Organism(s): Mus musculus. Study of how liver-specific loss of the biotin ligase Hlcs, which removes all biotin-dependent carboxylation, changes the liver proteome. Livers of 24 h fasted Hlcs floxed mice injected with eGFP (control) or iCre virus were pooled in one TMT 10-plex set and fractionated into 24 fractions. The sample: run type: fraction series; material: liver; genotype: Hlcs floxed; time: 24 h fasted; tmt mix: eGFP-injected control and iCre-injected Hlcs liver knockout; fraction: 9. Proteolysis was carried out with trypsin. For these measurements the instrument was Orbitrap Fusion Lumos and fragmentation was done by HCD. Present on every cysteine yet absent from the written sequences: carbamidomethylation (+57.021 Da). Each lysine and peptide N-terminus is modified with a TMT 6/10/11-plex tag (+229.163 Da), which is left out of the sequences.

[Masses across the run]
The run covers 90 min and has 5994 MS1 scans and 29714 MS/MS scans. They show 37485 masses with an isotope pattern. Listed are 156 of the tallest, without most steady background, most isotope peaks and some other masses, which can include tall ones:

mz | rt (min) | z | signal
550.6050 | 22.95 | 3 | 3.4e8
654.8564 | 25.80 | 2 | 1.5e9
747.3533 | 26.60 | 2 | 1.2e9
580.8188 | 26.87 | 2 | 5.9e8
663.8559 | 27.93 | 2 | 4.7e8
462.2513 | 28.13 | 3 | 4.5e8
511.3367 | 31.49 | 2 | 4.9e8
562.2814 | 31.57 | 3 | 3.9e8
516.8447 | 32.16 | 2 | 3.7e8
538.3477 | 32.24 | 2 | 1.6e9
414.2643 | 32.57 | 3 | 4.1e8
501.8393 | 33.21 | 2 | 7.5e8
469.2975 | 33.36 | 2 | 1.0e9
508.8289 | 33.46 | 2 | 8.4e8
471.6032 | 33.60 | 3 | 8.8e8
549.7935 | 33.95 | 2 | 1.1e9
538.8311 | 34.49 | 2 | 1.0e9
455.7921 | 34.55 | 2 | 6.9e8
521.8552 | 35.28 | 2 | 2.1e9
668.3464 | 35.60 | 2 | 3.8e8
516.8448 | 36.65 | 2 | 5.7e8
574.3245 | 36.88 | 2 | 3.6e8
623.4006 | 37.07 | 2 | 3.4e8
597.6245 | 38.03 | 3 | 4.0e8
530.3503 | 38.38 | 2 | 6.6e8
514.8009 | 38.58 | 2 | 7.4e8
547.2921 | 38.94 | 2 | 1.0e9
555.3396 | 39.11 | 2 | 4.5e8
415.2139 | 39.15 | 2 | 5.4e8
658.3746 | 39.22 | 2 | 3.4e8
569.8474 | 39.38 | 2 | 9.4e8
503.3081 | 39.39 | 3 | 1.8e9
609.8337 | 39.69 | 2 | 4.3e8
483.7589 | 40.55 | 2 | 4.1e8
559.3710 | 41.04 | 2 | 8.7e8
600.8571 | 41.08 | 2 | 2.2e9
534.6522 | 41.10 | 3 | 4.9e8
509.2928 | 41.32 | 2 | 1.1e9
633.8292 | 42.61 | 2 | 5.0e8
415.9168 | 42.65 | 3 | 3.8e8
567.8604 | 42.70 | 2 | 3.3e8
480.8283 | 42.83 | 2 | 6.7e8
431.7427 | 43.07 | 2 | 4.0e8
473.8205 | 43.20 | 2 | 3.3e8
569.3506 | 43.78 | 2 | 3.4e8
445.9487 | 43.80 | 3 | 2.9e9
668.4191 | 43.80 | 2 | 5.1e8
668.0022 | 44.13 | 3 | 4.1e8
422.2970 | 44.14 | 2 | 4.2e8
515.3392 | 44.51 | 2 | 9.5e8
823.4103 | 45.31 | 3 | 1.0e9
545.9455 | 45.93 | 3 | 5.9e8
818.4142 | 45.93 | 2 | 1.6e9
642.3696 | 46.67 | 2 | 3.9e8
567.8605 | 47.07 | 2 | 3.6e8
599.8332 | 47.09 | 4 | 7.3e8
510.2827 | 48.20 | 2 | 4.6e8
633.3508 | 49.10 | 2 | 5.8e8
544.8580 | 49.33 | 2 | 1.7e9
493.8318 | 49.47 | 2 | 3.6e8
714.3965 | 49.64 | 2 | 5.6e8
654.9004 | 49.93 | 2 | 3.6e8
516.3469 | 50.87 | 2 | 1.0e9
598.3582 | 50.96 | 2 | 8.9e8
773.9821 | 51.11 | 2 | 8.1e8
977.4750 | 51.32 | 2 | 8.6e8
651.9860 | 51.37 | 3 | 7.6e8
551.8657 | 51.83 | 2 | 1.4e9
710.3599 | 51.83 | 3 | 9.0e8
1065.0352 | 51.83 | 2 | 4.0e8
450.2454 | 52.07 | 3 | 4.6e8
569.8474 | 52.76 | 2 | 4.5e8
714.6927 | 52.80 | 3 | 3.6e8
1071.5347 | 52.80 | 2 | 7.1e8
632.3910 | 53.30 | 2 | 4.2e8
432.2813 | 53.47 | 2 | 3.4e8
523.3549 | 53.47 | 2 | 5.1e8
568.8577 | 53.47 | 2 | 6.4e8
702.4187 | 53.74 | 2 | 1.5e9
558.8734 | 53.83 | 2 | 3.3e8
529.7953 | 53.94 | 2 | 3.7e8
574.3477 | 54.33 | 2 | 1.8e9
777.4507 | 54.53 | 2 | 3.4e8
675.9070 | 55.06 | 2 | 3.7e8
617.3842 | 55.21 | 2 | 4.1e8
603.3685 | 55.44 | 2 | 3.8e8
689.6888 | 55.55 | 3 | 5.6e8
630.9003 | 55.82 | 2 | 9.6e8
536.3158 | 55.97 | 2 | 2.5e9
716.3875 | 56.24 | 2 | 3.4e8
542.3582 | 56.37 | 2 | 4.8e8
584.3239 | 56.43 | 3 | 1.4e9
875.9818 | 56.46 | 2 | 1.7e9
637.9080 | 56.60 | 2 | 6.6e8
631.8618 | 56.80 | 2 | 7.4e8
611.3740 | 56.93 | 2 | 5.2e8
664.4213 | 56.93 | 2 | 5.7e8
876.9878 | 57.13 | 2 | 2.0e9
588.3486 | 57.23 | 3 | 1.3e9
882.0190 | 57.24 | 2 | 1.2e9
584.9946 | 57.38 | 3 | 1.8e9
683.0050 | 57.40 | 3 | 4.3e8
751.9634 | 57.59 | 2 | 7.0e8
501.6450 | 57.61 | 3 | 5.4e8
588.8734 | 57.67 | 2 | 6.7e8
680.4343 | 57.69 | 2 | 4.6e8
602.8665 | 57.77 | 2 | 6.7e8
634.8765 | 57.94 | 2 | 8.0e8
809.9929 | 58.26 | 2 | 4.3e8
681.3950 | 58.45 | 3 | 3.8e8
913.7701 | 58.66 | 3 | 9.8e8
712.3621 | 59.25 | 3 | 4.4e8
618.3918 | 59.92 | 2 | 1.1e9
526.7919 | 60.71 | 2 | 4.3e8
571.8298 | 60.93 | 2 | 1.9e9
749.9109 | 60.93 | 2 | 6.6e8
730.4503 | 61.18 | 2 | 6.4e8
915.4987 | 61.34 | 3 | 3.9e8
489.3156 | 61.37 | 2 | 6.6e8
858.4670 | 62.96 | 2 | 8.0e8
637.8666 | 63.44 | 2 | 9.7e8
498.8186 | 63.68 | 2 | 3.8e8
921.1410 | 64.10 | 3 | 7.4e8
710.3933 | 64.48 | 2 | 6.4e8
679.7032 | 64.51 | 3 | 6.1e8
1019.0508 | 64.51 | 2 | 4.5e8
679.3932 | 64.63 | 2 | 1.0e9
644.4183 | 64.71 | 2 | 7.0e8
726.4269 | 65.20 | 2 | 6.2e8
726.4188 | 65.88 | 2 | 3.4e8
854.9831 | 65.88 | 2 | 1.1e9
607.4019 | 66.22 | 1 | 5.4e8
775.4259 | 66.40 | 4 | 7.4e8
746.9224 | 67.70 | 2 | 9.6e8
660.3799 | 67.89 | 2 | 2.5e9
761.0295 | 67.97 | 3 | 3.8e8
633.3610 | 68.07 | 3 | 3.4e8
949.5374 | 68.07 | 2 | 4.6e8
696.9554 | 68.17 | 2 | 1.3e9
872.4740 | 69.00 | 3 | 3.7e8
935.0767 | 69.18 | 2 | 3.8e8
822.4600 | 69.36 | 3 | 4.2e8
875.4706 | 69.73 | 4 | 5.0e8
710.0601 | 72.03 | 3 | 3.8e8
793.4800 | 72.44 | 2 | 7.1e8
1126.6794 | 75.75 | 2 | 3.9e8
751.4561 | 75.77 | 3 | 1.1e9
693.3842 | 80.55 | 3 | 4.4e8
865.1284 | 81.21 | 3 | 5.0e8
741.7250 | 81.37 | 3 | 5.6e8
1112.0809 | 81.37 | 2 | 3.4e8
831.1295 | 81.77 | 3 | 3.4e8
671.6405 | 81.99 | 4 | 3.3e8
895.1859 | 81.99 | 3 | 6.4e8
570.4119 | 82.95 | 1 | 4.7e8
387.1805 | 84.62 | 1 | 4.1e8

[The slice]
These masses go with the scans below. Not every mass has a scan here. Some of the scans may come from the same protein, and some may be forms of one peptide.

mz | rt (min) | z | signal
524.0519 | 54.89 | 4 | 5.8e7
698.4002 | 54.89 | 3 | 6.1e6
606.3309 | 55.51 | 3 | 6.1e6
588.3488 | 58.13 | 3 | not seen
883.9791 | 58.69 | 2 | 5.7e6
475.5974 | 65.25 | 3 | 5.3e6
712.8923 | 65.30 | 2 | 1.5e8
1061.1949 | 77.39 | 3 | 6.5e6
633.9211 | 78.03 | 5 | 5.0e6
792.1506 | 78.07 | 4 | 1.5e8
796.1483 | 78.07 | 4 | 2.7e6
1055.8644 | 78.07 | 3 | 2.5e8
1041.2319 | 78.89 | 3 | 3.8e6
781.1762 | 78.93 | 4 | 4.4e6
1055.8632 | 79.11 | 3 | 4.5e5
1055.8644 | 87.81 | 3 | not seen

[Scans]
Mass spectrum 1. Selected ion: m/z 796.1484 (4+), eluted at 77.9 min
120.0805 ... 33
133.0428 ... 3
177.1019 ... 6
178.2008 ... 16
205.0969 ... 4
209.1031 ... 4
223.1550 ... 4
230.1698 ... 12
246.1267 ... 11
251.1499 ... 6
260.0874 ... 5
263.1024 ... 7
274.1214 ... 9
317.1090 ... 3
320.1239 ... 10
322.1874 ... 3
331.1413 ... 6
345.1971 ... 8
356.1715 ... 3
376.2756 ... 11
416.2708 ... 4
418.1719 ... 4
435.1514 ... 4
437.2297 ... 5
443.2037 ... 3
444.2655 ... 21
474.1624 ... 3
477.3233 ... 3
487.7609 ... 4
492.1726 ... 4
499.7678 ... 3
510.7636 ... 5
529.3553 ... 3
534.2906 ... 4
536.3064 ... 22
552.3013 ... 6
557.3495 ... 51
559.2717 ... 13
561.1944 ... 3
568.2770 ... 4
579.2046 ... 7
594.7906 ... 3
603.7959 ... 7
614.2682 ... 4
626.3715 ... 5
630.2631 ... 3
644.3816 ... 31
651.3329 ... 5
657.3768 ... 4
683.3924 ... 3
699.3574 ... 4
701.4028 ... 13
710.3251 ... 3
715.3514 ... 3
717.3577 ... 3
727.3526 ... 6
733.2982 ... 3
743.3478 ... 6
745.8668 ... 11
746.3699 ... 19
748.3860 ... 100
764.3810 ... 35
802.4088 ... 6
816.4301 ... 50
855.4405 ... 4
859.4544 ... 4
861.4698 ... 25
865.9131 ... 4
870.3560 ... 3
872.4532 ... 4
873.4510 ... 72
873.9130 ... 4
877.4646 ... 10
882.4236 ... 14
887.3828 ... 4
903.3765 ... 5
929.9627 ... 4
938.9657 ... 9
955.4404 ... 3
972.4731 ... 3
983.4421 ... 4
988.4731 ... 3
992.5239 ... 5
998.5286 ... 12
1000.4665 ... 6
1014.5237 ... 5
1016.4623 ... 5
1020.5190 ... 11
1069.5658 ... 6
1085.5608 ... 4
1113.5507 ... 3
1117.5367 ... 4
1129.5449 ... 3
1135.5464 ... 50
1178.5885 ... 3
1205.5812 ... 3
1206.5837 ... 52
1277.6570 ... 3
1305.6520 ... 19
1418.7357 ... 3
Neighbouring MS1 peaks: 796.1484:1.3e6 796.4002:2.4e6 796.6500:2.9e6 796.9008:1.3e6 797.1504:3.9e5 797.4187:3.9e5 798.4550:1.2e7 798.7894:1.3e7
Leading candidate: DVLSGDGFDAVICLGNSFAHLP(ox)DCK (prob. 0.35) / DVLSGDGFDAVICLGNSFAH(ox)LPDCK (prob. 0.20)
The site of the modification is ambiguous.
Protein: Glycine N-methyltransferase (Gnmt, Q9QXF8), if the peptide is right
Explained peaks under the best match:
376.28 y1+
536.31 y2+
651.33 y3+
764.38 y4+
877.46 y5+
1014.52 y6+
1085.56 y7+
717.36 y10++
745.87 y11++
802.41 y12++
882.42 y13++
938.97 y14++
345.20 b1+
444.27 b2+
557.35 b3+
644.38 b4+
701.40 b5+
816.43 b6+
873.45 b7+
1020.52 b8+
1135.55 b9+
1206.58 b10+
1305.65 b11+
1418.74 b12+
746.37 y4-H2O+
859.45 y5-H2O+
873.91 y13-NH3++
929.96 y14-H2O++
626.37 b4-H2O+
683.39 b5-H2O+
855.44 b7-H2O+
1117.54 b9-H2O+
416.27 a2+
529.36 a3+
992.52 a8+
1178.59 a10+
1277.66 a11+
177.10 int(GF-CO)
205.10 int(GF)
209.10 int(AH)
223.16 int(HL-CO)
246.13 int(IC-CO)
251.15 int(HL)
260.09 int(SGD)
263.10 int(FD)
274.12 int(IC)
317.11 int(SGDG)
320.12 int(DGF)
322.19 int(AHL)
331.14 int(CLG)
356.17 int(FAH)
435.15 int(DGFD)
443.20 int(SFAH)
120.08 F immonium
133.04 C(cam) immonium
230.17 cleaved tag

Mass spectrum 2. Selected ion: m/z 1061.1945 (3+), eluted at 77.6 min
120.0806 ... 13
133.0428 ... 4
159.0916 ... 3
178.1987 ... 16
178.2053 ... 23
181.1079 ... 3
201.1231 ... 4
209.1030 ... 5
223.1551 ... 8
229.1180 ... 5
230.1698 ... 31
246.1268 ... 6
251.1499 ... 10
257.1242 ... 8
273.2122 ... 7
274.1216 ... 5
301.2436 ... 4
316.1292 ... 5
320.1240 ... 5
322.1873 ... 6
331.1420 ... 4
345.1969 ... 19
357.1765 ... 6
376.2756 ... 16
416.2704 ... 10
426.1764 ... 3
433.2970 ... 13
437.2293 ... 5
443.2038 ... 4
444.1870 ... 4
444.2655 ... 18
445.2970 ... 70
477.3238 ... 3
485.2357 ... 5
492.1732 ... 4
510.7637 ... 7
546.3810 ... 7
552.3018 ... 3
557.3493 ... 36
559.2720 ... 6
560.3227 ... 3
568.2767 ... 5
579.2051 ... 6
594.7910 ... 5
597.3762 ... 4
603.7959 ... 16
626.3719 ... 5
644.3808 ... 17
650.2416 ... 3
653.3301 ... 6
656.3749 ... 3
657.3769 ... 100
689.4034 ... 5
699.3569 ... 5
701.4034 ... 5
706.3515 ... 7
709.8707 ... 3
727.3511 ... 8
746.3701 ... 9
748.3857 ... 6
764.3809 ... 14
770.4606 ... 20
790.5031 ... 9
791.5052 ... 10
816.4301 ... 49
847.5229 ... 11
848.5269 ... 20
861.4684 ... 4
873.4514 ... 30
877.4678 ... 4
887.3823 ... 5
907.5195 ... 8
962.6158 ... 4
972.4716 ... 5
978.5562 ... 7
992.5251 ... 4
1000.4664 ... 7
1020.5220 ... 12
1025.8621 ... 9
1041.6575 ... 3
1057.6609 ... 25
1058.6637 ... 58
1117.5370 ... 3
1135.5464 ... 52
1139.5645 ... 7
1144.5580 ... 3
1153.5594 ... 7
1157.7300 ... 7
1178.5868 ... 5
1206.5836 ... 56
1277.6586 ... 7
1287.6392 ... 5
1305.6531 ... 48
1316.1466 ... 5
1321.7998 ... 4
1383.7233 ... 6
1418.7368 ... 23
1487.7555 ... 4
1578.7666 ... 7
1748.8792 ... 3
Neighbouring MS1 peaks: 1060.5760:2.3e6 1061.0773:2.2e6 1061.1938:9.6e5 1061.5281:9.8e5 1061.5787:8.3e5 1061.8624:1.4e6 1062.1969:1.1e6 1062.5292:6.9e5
Leading candidate: DVLSGDGFDAVICLGNSFAHLP(ox)DCK (prob. 0.70)
Protein: Glycine N-methyltransferase (Gnmt, Q9QXF8), if the peptide is right
Explained peaks:
376.28 y1+
764.38 y4+
877.47 y5+
345.20 b1+
444.27 b2+
557.35 b3+
644.38 b4+
701.40 b5+
816.43 b6+
873.45 b7+
1020.52 b8+
1135.55 b9+
1206.58 b10+
1305.65 b11+
1418.74 b12+
1578.77 b13+
1748.88 b15+
746.37 y4-H2O+
626.37 b4-H2O+
1117.54 b9-H2O+
1287.64 b11-H2O+
416.27 a2+
992.53 a8+
1178.59 a10+
1277.66 a11+
320.12 int(DGF)
322.19 int(AHL)
331.14 int(CLG)
443.20 int(SFAH)
120.08 F immonium
133.04 C(cam) immonium
230.17 cleaved tag

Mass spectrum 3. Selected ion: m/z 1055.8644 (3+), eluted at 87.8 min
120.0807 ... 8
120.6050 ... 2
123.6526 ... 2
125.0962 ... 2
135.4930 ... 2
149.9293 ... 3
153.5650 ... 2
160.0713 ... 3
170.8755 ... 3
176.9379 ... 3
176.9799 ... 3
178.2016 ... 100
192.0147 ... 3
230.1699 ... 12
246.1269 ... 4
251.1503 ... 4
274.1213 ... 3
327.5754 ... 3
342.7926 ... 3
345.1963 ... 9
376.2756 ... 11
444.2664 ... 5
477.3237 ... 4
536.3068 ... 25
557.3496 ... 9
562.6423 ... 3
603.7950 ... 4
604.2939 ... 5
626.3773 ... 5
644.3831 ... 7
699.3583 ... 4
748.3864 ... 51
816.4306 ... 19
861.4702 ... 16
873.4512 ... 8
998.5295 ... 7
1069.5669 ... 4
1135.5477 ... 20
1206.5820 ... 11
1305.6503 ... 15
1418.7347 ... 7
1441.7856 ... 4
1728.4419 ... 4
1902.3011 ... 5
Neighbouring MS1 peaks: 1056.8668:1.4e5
Leading candidate: DVLSGDGFDAVICLGNSFAHLPDCK (prob. 0.99)
Protein: Glycine N-methyltransferase (Gnmt, Q9QXF8)
Explained peaks:
376.28 y1+
536.31 y2+
748.39 y4+
861.47 y5+
998.53 y6+
1069.57 y7+
345.20 b1+
444.27 b2+
557.35 b3+
644.38 b4+
816.43 b6+
873.45 b7+
1135.55 b9+
1206.58 b10+
1305.65 b11+
1418.73 b12+
626.38 b4-H2O+
246.13 int(IC-CO)
251.15 int(HL)
274.12 int(IC)
120.08 F immonium
230.17 cleaved tag

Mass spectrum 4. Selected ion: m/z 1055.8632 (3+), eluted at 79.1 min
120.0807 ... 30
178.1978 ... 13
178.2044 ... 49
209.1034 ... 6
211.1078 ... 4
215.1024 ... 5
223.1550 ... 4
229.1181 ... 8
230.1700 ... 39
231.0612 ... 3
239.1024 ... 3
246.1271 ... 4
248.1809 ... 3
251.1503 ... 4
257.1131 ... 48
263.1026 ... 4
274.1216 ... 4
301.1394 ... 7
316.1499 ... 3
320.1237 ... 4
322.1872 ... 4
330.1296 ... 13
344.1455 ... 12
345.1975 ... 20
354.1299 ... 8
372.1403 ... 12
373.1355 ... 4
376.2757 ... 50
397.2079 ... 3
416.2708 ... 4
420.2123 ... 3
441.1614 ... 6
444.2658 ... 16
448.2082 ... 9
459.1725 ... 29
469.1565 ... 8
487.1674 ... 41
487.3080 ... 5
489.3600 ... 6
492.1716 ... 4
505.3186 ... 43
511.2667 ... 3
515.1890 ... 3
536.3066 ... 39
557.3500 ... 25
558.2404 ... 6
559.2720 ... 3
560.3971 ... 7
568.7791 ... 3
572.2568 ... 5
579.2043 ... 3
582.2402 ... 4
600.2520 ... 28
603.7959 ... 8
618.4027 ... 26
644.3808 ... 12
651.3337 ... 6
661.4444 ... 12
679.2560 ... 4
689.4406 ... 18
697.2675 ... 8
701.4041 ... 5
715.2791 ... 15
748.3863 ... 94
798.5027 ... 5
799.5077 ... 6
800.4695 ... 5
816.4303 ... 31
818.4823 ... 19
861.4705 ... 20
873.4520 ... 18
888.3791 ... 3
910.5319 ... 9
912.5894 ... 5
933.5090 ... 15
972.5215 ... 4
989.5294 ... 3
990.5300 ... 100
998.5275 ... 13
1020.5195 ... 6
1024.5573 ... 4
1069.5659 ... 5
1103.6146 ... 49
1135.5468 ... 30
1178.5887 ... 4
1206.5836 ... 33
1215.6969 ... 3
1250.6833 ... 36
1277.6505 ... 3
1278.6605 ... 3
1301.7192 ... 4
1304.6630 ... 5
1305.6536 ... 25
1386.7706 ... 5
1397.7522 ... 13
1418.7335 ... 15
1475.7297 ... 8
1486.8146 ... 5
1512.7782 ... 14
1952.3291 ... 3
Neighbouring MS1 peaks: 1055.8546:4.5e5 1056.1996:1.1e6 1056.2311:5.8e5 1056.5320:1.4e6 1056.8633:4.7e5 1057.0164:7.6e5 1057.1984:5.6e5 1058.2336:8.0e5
The same precursor as scan 3, but 9 min earlier. Shared peaks include scan 3's b11+, b12+, y1+, y2+, y4+, y5+, y6+ and y7+.
Leading candidate: DVLSGDGFDAVICLGNSFAHLPDCK (prob. 0.99)
Protein: Glycine N-methyltransferase (Gnmt, Q9QXF8)
Explained peaks:
376.28 y1+
536.31 y2+
651.33 y3+
748.39 y4+
861.47 y5+
998.53 y6+
1069.57 y7+
345.20 b1+
444.27 b2+
557.35 b3+
644.38 b4+
701.40 b5+
816.43 b6+
873.45 b7+
1020.52 b8+
1135.55 b9+
1206.58 b10+
1305.65 b11+
1418.73 b12+
416.27 a2+
1178.59 a10+
1277.65 a11+
320.12 int(DGF)
322.19 int(AHL)
120.08 F immonium
230.17 cleaved tag
1278.66 a11+ 13C

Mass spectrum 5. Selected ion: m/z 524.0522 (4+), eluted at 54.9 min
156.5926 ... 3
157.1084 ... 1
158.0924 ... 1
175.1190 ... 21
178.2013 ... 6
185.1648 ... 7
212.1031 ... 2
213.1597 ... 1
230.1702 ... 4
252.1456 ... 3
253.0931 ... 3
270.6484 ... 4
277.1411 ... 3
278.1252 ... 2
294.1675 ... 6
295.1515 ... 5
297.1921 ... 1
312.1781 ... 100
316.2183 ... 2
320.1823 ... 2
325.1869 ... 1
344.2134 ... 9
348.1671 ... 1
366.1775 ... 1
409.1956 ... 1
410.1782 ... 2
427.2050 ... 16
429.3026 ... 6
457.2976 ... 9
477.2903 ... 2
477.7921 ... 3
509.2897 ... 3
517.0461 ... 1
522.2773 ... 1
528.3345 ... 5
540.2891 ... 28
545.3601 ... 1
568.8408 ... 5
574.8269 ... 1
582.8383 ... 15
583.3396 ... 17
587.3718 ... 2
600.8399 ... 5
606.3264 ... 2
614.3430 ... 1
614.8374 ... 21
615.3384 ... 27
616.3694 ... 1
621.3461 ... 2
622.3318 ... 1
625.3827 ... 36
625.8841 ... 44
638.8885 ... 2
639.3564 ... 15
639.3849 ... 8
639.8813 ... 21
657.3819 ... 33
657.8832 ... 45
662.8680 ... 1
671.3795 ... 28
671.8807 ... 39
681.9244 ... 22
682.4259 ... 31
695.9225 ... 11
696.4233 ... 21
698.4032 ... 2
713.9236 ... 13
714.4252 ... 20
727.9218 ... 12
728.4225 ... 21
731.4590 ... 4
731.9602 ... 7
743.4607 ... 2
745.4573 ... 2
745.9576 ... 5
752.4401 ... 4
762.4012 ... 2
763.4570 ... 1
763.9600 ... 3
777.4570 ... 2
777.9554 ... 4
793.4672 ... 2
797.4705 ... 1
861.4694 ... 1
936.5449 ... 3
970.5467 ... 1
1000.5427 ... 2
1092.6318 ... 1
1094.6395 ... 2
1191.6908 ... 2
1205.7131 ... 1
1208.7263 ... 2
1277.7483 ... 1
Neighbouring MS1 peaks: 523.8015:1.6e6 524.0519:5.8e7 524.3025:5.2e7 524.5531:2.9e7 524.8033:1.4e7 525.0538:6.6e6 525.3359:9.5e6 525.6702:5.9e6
Leading candidate: NIASM(ox)VRPGGLLVIDHR (prob. 0.99)
Protein: Glycine N-methyltransferase (Gnmt, Q9QXF8)
Explained peaks:
175.12 y1+
312.18 y2+
156.59 y2++
427.21 y3+
540.29 y4+
270.65 y4++
639.36 y5+
320.18 y5++
752.44 y6+
344.21 b1+
457.30 b2+
528.33 b3+
762.40 b5+
861.47 b6+
509.29 b7++
614.84 b10++
671.38 b11++
727.92 b12++
777.46 b13++
157.11 y1-H2O+
158.09 y1-NH3+
294.17 y2-H2O+
295.15 y2-NH3+
409.20 y3-H2O+
410.18 y3-NH3+
522.28 y4-H2O+
621.35 y5-H2O+
622.33 y5-NH3+
657.88 y12-NH3++
797.47 b6-CH4SO+
1000.54 b7-NH3+
606.33 b10-NH3++
1277.75 b11-CH4SO+
662.87 b11-NH3++
316.22 a1+
429.30 a2+
698.40 precursor+++
185.16 int(LV-CO)
212.10 int(PGG)
213.16 int(LV)
253.09 int(DH)
325.19 int(PGGL)
366.18 int(IDH)
230.17 cleaved tag
615.34 b10++ 13C
671.88 b11++ 13C

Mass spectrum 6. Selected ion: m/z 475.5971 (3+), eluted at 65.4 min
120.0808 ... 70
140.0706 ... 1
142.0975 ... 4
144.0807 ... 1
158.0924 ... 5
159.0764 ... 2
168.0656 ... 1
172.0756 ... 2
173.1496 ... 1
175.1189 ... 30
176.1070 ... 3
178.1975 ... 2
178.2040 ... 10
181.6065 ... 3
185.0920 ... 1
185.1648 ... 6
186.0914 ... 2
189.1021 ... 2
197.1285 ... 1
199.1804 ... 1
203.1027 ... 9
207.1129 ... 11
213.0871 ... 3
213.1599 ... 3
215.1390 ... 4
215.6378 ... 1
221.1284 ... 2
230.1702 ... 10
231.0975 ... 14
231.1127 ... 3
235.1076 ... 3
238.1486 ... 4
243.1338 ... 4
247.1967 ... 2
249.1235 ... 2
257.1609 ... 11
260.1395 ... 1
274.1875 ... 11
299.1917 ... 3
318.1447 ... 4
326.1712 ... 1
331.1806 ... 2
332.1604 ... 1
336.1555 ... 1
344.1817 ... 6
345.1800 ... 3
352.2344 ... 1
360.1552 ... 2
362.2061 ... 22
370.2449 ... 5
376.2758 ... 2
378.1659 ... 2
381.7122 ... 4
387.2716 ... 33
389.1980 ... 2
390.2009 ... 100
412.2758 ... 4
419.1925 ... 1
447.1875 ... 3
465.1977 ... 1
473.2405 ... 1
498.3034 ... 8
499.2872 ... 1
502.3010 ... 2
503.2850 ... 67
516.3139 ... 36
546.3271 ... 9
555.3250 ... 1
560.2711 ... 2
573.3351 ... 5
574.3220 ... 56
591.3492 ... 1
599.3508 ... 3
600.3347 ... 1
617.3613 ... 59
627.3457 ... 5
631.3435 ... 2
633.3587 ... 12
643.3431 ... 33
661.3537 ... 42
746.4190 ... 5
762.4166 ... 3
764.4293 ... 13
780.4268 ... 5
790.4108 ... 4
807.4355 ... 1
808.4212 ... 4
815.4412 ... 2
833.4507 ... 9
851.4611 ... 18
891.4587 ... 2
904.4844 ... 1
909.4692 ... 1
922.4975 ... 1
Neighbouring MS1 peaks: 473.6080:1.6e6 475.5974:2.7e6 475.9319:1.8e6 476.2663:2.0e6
Leading candidate: CLASFTELVR (prob. 0.99)
Protein: Glycine N-methyltransferase (Gnmt, Q9QXF8)
Explained peaks:
175.12 y1+
274.19 y2+
387.27 y3+
516.31 y4+
617.36 y5+
764.43 y6+
851.46 y7+
922.50 y8+
390.20 b1+
503.29 b2+
574.32 b3+
661.35 b4+
808.42 b5+
909.47 b6+
158.09 y1-NH3+
257.16 y2-NH3+
370.24 y3-NH3+
498.30 y4-H2O+
499.29 y4-NH3+
599.35 y5-H2O+
600.33 y5-NH3+
746.42 y6-H2O+
833.45 y7-H2O+
904.48 y8-H2O+
643.34 b4-H2O+
790.41 b5-H2O+
891.46 b6-H2O+
362.21 a1+
546.33 a3+
633.36 a4+
780.43 a5+
159.08 int(AS)
185.16 int(LV-CO)
203.10 int(TE-CO)
207.11 int(SF-CO)
213.09 int(TE-H2O)
213.16 int(LV)
215.14 int(EL-CO)
221.13 int(FT-CO)
231.10 int(TE)
231.11 int(FT-H2O)
235.11 int(SF)
243.13 int(EL)
249.12 int(FT)
318.14 int(SFT-H2O)
326.17 int(TEL-H2O)
336.16 int(SFT)
344.18 int(TEL)
360.16 int(FTE-H2O)
378.17 int(FTE)
465.20 int(SFTE)
120.08 F immonium
230.17 cleaved tag

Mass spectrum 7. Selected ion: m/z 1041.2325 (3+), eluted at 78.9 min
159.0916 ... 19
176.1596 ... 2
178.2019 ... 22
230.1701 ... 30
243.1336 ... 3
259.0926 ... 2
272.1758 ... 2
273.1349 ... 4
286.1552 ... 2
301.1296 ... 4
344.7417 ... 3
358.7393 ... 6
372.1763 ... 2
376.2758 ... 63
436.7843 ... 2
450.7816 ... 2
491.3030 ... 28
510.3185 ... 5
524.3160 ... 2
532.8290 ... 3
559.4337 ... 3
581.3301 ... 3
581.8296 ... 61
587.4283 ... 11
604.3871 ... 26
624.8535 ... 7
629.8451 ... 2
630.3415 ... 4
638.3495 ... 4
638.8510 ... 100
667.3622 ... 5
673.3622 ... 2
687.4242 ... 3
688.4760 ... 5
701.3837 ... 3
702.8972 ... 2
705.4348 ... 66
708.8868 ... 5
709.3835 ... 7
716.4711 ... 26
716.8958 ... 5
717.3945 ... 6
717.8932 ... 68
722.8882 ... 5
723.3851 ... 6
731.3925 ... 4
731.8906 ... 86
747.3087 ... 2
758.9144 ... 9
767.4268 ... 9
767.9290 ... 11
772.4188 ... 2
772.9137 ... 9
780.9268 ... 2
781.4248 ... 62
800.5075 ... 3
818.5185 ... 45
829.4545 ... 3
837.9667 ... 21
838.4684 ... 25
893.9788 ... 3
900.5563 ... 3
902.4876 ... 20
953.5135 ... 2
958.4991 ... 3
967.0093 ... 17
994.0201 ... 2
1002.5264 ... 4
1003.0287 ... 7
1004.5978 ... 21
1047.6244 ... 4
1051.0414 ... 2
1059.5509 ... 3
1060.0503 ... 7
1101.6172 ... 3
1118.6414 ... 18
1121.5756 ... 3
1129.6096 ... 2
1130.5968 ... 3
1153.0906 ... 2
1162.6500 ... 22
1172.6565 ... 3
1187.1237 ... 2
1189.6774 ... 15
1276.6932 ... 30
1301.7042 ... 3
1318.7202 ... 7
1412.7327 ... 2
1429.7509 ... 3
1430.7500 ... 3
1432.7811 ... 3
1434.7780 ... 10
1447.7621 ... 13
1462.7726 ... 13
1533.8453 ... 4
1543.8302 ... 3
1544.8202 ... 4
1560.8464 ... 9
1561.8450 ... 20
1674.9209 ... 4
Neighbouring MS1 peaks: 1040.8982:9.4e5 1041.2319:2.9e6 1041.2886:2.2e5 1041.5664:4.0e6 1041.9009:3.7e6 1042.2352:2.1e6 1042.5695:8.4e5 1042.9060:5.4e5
Leading candidate: KEPSFDNWVIEEANWLTLDK (prob. 0.99)
Protein: Glycine N-methyltransferase (Gnmt, Q9QXF8)
Explained peaks:
376.28 y1+
491.30 y2+
604.39 y3+
705.43 y4+
818.52 y5+
1004.60 y6+
1118.64 y7+
1189.68 y8+
1318.72 y9+
1447.76 y10+
1560.85 y11+
780.93 y11++
587.43 b1+
716.47 b2+
358.74 b2++
900.56 b4+
450.78 b4++
1047.62 b5+
524.32 b5++
1162.65 b6+
581.83 b6++
1276.69 b7+
638.85 b7++
1462.77 b8+
731.89 b8++
1561.85 b9+
781.42 b9++
1674.92 b10+
837.97 b10++
902.49 b11++
967.01 b12++
1002.53 b13++
1059.55 b14++
687.42 y4-H2O+
800.51 y5-H2O+
1101.62 y7-NH3+
1172.66 y8-NH3+
1301.70 y9-NH3+
1429.75 y10-H2O+
1430.75 y10-NH3+
629.85 b7-H2O++
630.34 b7-NH3++
722.89 b8-H2O++
1543.83 b9-H2O+
1544.82 b9-NH3+
772.42 b9-H2O++
772.91 b9-NH3++
829.45 b10-NH3++
893.98 b11-NH3++
958.50 b12-NH3++
994.02 b13-NH3++
1051.04 b14-NH3++
559.43 a1+
688.48 a2+
1434.78 a8+
1533.85 a9+
243.13 int(IE)
259.09 int(EE)
273.13 int(NW-CO)
286.16 int(WV)
301.13 int(NW)
372.18 int(IEE)
747.31 int(PSFDNW)
159.09 W immonium
230.17 cleaved tag
723.39 b8-H2O++ 13C
838.47 b10++ 13C
1003.03 b13++ 13C
1060.05 b14++ 13C

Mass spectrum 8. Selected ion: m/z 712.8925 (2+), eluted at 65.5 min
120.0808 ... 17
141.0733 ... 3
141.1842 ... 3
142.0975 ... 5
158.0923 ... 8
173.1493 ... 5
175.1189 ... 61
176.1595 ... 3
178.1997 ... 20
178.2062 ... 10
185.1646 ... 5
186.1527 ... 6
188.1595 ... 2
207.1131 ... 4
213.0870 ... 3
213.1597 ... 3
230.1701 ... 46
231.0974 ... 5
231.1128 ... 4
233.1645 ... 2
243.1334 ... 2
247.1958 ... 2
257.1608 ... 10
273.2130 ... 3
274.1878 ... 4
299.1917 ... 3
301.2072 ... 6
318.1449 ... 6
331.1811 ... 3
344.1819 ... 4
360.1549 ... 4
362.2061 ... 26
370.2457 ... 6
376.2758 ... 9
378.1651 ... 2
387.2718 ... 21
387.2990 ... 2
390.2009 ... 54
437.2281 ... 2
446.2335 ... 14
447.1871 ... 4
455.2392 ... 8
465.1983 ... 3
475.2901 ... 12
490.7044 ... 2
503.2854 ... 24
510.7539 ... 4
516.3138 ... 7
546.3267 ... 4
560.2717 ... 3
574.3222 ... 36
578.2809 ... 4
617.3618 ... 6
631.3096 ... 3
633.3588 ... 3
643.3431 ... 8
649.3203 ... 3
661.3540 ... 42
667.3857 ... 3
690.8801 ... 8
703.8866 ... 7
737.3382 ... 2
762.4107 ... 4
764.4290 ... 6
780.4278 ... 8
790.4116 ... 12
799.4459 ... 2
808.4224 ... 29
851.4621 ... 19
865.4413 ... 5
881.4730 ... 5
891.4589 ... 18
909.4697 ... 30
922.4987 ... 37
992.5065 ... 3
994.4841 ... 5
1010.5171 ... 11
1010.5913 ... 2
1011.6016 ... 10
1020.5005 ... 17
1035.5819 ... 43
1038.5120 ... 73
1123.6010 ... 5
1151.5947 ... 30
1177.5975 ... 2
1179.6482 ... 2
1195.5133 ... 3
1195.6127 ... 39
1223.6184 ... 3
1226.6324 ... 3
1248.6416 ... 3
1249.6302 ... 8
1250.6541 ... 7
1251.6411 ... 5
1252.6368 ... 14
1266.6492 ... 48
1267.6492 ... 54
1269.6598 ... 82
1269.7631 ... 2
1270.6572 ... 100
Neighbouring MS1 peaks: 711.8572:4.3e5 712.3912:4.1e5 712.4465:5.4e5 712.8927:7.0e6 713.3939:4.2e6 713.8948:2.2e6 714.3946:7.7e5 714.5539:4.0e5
The same neutral mass as scan 6, at another charge and at about the same time. Shared peaks include scan 6's y1+, y2+, y3+, y4+, y5+, y6+, y7+ and y8+.
Leading candidate: CLASFTELVR (prob. 0.99)
Protein: Glycine N-methyltransferase (Gnmt, Q9QXF8)
Explained peaks:
175.12 y1+
274.19 y2+
387.27 y3+
516.31 y4+
617.36 y5+
764.43 y6+
851.46 y7+
922.50 y8+
1035.58 y9+
390.20 b1+
503.29 b2+
574.32 b3+
661.35 b4+
808.42 b5+
909.47 b6+
1038.51 b7+
1151.59 b8+
1250.65 b9+
158.09 y1-NH3+
257.16 y2-NH3+
370.25 y3-NH3+
643.34 b4-H2O+
790.41 b5-H2O+
891.46 b6-H2O+
1020.50 b7-H2O+
362.21 a1+
475.29 a2+
546.33 a3+
633.36 a4+
780.43 a5+
881.47 a6+
1010.52 a7+
1123.60 a8+
703.89 precursor-H2O++
185.16 int(LV-CO)
213.09 int(TE-H2O)
213.16 int(LV)
231.10 int(TE)
243.13 int(EL)
344.18 int(TEL)
360.15 int(FTE-H2O)
378.17 int(FTE)
465.20 int(SFTE)
120.08 F immonium
230.17 cleaved tag

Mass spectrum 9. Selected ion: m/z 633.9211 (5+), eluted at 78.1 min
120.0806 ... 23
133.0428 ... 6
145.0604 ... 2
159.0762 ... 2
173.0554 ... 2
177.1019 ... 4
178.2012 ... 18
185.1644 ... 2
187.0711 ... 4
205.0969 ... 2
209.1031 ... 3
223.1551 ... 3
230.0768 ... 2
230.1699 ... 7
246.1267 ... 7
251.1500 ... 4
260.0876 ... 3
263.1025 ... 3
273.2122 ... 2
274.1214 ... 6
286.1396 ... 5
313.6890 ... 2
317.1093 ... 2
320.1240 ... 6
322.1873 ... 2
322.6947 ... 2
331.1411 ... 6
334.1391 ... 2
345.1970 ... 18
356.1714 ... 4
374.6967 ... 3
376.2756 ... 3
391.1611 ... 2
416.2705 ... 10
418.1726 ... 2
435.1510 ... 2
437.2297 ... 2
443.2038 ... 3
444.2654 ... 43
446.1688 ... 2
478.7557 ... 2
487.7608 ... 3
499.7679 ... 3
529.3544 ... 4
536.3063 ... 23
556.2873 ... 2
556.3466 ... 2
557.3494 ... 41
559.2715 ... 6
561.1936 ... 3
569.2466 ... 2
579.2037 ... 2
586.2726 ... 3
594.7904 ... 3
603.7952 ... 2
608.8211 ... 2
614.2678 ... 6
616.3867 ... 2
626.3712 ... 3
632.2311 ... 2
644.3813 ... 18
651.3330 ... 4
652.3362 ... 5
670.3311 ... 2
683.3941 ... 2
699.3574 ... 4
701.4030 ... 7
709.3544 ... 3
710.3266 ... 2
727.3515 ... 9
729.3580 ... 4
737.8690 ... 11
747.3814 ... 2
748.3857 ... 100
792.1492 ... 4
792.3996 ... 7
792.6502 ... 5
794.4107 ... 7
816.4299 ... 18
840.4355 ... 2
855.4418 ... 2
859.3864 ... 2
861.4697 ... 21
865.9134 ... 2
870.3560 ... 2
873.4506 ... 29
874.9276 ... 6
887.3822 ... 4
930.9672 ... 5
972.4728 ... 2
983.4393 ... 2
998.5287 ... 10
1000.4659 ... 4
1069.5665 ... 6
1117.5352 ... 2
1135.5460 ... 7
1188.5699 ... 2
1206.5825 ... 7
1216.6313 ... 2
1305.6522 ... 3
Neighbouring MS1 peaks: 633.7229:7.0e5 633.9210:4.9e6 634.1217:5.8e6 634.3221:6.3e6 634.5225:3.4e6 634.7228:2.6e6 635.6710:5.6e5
Same neutral mass as scan 4, at another charge. The peaks in common include that scan's b11+, y1+, y2+, y3+, y4+, y5+, y6+ and y7+.
Leading candidate: DVLSGDGFDAVICLGNSFAHLPDCK (prob. 0.99)
Protein: Glycine N-methyltransferase (Gnmt, Q9QXF8)
Explained peaks:
376.28 y1+
536.31 y2+
651.33 y3+
748.39 y4+
374.70 y4++
861.47 y5+
998.53 y6+
499.77 y6++
1069.57 y7+
1216.63 y8+
608.82 y8++
652.34 y9++
709.35 y10++
737.87 y11++
794.41 y12++
930.97 y14++
345.20 b1+
444.27 b2+
557.35 b3+
644.38 b4+
701.40 b5+
816.43 b6+
873.45 b7+
1135.55 b9+
1206.58 b10+
1305.65 b11+
729.36 y11-NH3++
865.91 y13-NH3++
626.37 b4-H2O+
683.39 b5-H2O+
855.44 b7-H2O+
1117.54 b9-H2O+
1188.57 b10-H2O+
416.27 a2+
529.35 a3+
616.39 a4+
792.15 precursor++++
145.06 int(SG)
159.08 int(DA-CO)
173.06 int(GD)
177.10 int(GF-CO)
187.07 int(DA)
205.10 int(GF)
209.10 int(AH)
223.16 int(HL-CO)
230.08 int(GDG)
246.13 int(IC-CO)
251.15 int(HL)
260.09 int(SGD)
263.10 int(FD)
274.12 int(IC)
286.14 int(DAV)
317.11 int(SGDG)
320.12 int(DGF)
322.19 int(AHL)
331.14 int(CLG)
334.14 int(FDA)
356.17 int(FAH)
391.16 int(GFDA)
435.15 int(DGFD)
443.20 int(SFAH)
120.08 F immonium
133.04 C(cam) immonium
230.17 cleaved tag
792.40 precursor++++ 13C
792.65 precursor++++ 13C2

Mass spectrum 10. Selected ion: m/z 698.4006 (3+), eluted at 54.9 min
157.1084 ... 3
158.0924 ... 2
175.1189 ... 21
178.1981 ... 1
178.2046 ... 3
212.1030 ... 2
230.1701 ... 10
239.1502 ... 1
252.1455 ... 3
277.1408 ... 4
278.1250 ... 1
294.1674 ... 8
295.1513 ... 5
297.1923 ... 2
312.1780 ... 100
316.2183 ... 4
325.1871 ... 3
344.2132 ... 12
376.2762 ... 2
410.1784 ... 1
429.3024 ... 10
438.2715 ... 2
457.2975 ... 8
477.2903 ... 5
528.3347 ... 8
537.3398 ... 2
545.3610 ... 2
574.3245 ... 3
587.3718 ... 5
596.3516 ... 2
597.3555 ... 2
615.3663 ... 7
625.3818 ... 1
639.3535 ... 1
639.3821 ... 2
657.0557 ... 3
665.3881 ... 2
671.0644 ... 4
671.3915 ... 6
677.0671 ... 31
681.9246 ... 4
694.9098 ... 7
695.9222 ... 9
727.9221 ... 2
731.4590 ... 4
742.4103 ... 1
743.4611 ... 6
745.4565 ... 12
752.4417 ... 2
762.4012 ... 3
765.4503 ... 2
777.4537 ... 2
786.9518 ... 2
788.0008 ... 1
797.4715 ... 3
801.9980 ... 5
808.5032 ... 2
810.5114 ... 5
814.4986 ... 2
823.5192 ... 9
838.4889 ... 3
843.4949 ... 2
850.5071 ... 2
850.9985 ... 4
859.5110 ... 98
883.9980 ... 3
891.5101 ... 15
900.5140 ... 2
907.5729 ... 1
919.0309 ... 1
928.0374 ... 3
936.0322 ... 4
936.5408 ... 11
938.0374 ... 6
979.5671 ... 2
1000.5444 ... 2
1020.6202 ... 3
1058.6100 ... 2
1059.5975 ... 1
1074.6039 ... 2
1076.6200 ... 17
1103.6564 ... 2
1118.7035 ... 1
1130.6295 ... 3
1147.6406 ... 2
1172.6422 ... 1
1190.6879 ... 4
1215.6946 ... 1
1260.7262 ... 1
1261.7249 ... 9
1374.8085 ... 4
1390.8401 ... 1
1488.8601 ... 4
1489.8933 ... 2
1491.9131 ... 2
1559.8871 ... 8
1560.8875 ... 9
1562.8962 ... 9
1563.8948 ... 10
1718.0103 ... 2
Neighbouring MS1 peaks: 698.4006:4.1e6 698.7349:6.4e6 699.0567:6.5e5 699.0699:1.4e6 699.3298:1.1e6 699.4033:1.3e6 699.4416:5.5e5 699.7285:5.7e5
The same neutral mass as scan 5, in a different charge state and at about the same time. The peaks in common include that scan's b3+, b5+, b12++, b13++, y1+, y2+, y5+ and y6+.
Leading candidate: NIASM(ox)VRPGGLLVIDHR (prob. 0.99)
Protein: Glycine N-methyltransferase (Gnmt, Q9QXF8)
Explained peaks:
175.12 y1+
312.18 y2+
639.35 y5+
752.44 y6+
979.57 y9+
1076.62 y10+
344.21 b1+
457.30 b2+
528.33 b3+
615.37 b4+
762.40 b5+
727.92 b12++
777.45 b13++
891.51 b15++
157.11 y1-H2O+
158.09 y1-NH3+
294.17 y2-H2O+
295.15 y2-NH3+
410.18 y3-NH3+
1058.61 y10-H2O+
1059.60 y10-NH3+
1215.69 y11-NH3+
597.36 b4-H2O+
797.47 b6-CH4SO+
1000.54 b7-NH3+
1390.84 b12-CH4SO+
1718.01 b15-CH4SO+
316.22 a1+
429.30 a2+
587.37 a4+
677.07 precursor-CH4SO+++
212.10 int(PGG)
325.19 int(PGGL)
438.27 int(PGGLL)
537.34 int(PGGLLV)
230.17 cleaved tag

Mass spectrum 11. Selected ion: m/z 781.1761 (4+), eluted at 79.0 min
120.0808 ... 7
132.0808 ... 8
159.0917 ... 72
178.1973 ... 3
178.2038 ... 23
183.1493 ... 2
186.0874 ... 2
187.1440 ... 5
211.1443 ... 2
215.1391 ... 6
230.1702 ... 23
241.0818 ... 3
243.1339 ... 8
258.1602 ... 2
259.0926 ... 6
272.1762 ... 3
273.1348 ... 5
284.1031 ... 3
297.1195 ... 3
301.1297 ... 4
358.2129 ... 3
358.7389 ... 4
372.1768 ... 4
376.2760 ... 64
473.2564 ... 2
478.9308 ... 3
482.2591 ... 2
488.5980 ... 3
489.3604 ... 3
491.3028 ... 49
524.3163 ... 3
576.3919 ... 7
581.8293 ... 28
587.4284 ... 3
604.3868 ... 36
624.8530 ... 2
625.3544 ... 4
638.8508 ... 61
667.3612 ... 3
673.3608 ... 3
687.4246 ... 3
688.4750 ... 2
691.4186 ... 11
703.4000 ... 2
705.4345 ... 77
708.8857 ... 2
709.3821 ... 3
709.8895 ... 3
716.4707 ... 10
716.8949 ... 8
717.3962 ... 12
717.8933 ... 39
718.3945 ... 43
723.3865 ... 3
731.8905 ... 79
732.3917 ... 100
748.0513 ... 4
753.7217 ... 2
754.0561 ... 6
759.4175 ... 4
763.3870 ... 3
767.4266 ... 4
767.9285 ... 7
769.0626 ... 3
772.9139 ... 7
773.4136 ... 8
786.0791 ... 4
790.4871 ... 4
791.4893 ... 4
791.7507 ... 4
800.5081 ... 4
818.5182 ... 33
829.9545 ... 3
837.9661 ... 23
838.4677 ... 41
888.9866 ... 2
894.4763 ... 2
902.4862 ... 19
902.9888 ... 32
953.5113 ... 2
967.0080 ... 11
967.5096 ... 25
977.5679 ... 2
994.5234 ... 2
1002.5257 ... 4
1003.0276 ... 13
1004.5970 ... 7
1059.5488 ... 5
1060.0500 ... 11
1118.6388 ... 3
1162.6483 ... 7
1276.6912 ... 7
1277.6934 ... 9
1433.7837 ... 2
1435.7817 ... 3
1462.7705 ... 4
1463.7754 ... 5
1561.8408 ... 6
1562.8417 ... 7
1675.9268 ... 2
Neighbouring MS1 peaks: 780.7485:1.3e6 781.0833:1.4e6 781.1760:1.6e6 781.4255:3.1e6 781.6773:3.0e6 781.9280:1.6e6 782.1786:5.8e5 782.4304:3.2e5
Same neutral mass as scan 7, at another charge and at about the same time. Shared peaks include scan 7's b14++, y1+, y2+, y3+, y4+, y5+, y6+ and y7+.
Leading candidate: KEPSFDNWVIEEANWLTLDK (prob. 0.99)
Protein: Glycine N-methyltransferase (Gnmt, Q9QXF8)
Explained peaks:
376.28 y1+
491.30 y2+
604.39 y3+
705.43 y4+
818.52 y5+
1004.60 y6+
1118.64 y7+
587.43 b1+
716.47 b2+
358.74 b2++
524.32 b5++
1162.65 b6+
581.83 b6++
1276.69 b7+
638.85 b7++
1462.77 b8+
731.89 b8++
1561.84 b9+
837.97 b10++
902.49 b11++
967.01 b12++
1002.53 b13++
1059.55 b14++
687.42 y4-H2O+
800.51 y5-H2O+
772.91 b9-NH3++
688.48 a2+
186.09 int(AN)
187.14 int(LT-CO)
215.14 int(LT)
241.08 int(EE-H2O)
243.13 int(IE)
259.09 int(EE)
273.13 int(NW-CO)
301.13 int(NW)
372.18 int(IEE)
120.08 F immonium
159.09 W immonium
230.17 cleaved tag
732.39 b8++ 13C
773.41 b9-NH3++ 13C
838.47 b10++ 13C
902.99 b11++ 13C
1060.05 b14++ 13C
1277.69 b7+ 13C
1463.78 b8+ 13C
1562.84 b9+ 13C

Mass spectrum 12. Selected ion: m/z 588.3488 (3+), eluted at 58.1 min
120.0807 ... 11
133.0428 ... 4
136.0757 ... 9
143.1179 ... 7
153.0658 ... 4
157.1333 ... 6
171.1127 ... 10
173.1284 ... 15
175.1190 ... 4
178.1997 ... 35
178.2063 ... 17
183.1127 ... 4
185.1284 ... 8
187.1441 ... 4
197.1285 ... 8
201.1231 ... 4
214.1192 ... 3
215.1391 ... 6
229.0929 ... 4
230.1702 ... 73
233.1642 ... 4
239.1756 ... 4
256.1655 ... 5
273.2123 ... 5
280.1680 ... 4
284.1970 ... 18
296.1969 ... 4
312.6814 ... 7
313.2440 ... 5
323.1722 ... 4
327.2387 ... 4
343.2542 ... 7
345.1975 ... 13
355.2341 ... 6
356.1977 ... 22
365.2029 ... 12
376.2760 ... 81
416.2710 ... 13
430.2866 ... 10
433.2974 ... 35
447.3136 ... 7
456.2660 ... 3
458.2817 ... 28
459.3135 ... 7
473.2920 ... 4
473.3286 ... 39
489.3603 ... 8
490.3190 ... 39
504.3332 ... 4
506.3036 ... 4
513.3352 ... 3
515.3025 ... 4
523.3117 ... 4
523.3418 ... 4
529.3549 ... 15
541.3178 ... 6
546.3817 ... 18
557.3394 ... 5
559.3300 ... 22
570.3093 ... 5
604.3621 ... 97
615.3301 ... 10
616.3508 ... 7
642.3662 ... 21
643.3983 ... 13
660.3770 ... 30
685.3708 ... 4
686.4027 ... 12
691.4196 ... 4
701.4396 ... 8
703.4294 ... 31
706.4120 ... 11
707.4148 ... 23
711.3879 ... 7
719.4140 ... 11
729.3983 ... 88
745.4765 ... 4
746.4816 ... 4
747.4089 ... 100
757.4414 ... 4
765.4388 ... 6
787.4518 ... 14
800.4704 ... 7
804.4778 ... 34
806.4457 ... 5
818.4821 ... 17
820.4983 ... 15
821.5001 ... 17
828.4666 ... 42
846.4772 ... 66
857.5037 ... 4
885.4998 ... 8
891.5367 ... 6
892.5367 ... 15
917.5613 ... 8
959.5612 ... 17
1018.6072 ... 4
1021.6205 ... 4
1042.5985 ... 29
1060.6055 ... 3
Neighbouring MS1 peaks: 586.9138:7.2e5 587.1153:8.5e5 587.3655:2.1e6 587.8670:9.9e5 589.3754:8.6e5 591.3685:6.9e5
Leading candidate: DITTSVLTVNNK (prob. 0.99)
Protein: Glycine N-methyltransferase (Gnmt, Q9QXF8)
Explained peaks:
376.28 y1+
490.32 y2+
604.36 y3+
703.43 y4+
804.48 y5+
917.56 y6+
345.20 b1+
458.28 b2+
559.33 b3+
660.38 b4+
747.41 b5+
846.48 b6+
959.56 b7+
1060.61 b8+
473.29 y2-NH3+
686.40 y4-NH3+
787.45 y5-NH3+
541.32 b3-H2O+
642.37 b4-H2O+
729.40 b5-H2O+
828.47 b6-H2O+
1042.60 b8-H2O+
430.29 a2+
719.41 a5+
818.48 a6+
173.13 int(TV-CO)
183.11 int(TV-H2O)
187.14 int(IT-CO)
197.13 int(IT-H2O)
201.12 int(TV)
214.12 int(VN)
215.14 int(IT)
229.09 int(NN)
230.17 cleaved tag

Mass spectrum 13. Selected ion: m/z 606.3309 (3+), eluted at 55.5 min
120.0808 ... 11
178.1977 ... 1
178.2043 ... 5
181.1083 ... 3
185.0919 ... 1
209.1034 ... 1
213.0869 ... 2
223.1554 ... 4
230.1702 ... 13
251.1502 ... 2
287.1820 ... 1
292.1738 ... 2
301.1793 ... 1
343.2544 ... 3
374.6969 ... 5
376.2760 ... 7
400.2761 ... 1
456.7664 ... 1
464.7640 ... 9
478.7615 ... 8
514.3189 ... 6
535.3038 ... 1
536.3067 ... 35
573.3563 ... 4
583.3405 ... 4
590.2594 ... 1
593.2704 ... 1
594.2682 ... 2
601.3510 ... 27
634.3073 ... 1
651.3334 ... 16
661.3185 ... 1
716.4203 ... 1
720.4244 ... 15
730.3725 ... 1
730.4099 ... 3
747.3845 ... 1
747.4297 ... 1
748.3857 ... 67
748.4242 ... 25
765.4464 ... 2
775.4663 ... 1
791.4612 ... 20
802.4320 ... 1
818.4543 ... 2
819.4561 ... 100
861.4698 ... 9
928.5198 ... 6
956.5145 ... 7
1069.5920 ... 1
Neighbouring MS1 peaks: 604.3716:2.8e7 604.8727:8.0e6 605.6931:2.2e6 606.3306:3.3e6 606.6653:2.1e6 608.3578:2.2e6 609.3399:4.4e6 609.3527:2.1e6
Relative to scan 4, this peptide measures about 1348.60 Da lighter. Shared peaks include that scan's y1+, y2+, y3+, y4+ and y5+.
Leading candidate: LGNSFAHLPDCK (prob. 0.99)
Protein: Glycine N-methyltransferase (Gnmt, Q9QXF8)
Explained peaks:
376.28 y1+
536.31 y2+
651.33 y3+
748.39 y4+
374.70 y4++
861.47 y5+
343.25 b1+
400.28 b2+
514.32 b3+
601.35 b4+
748.42 b5+
819.46 b6+
956.51 b7+
478.76 b7++
1069.59 b8+
535.30 b8++
634.31 y3-NH3+
730.37 y4-H2O+
583.34 b4-H2O+
730.41 b5-H2O+
802.43 b6-NH3+
573.36 a4+
720.42 a5+
791.46 a6+
928.52 a7+
181.11 int(AH-CO)
185.09 int(PD-CO)
209.10 int(AH)
213.09 int(PD)
223.16 int(HL-CO)
251.15 int(HL)
120.08 F immonium
230.17 cleaved tag

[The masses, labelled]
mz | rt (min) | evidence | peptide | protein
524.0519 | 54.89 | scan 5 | NIASM(ox)VRPGGLLVIDHR | Gnmt
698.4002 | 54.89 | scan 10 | NIASM(ox)VRPGGLLVIDHR | Gnmt
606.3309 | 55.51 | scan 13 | LGNSFAHLPDCK | Gnmt
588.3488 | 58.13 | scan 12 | DITTSVLTVNNK | Gnmt
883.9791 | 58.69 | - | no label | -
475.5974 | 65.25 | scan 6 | CLASFTELVR | Gnmt
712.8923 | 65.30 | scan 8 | CLASFTELVR | Gnmt
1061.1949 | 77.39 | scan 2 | DVLSGDGFDAVICLGNSFAHLP(ox)DCK (uncertain) | Gnmt, if the peptide is right
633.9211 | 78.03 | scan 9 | DVLSGDGFDAVICLGNSFAHLPDCK | Gnmt
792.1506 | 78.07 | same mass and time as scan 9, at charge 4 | DVLSGDGFDAVICLGNSFAHLPDCK | Gnmt
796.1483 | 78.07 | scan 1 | DVLSGDGFDAVICLGNSFAHLP(ox)DCK (only a guess) | Gnmt, if the peptide is right
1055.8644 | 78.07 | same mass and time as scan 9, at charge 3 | DVLSGDGFDAVICLGNSFAHLPDCK | Gnmt
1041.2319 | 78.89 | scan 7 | KEPSFDNWVIEEANWLTLDK | Gnmt
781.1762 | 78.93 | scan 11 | KEPSFDNWVIEEANWLTLDK | Gnmt
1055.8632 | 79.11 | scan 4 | DVLSGDGFDAVICLGNSFAHLPDCK | Gnmt
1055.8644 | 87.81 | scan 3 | DVLSGDGFDAVICLGNSFAHLPDCK | Gnmt

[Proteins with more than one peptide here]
- Scans 3, 4, 5, 6, 7, 8, 9, 10, 11, 12 and 13: 6 peptides of Glycine N-methyltransferase (Gnmt, Q9QXF8). These scans cover residues 104-148, 160-176, 202-213 and 247-256 of its 293 residues. Scans 1 and 2 may belong here too.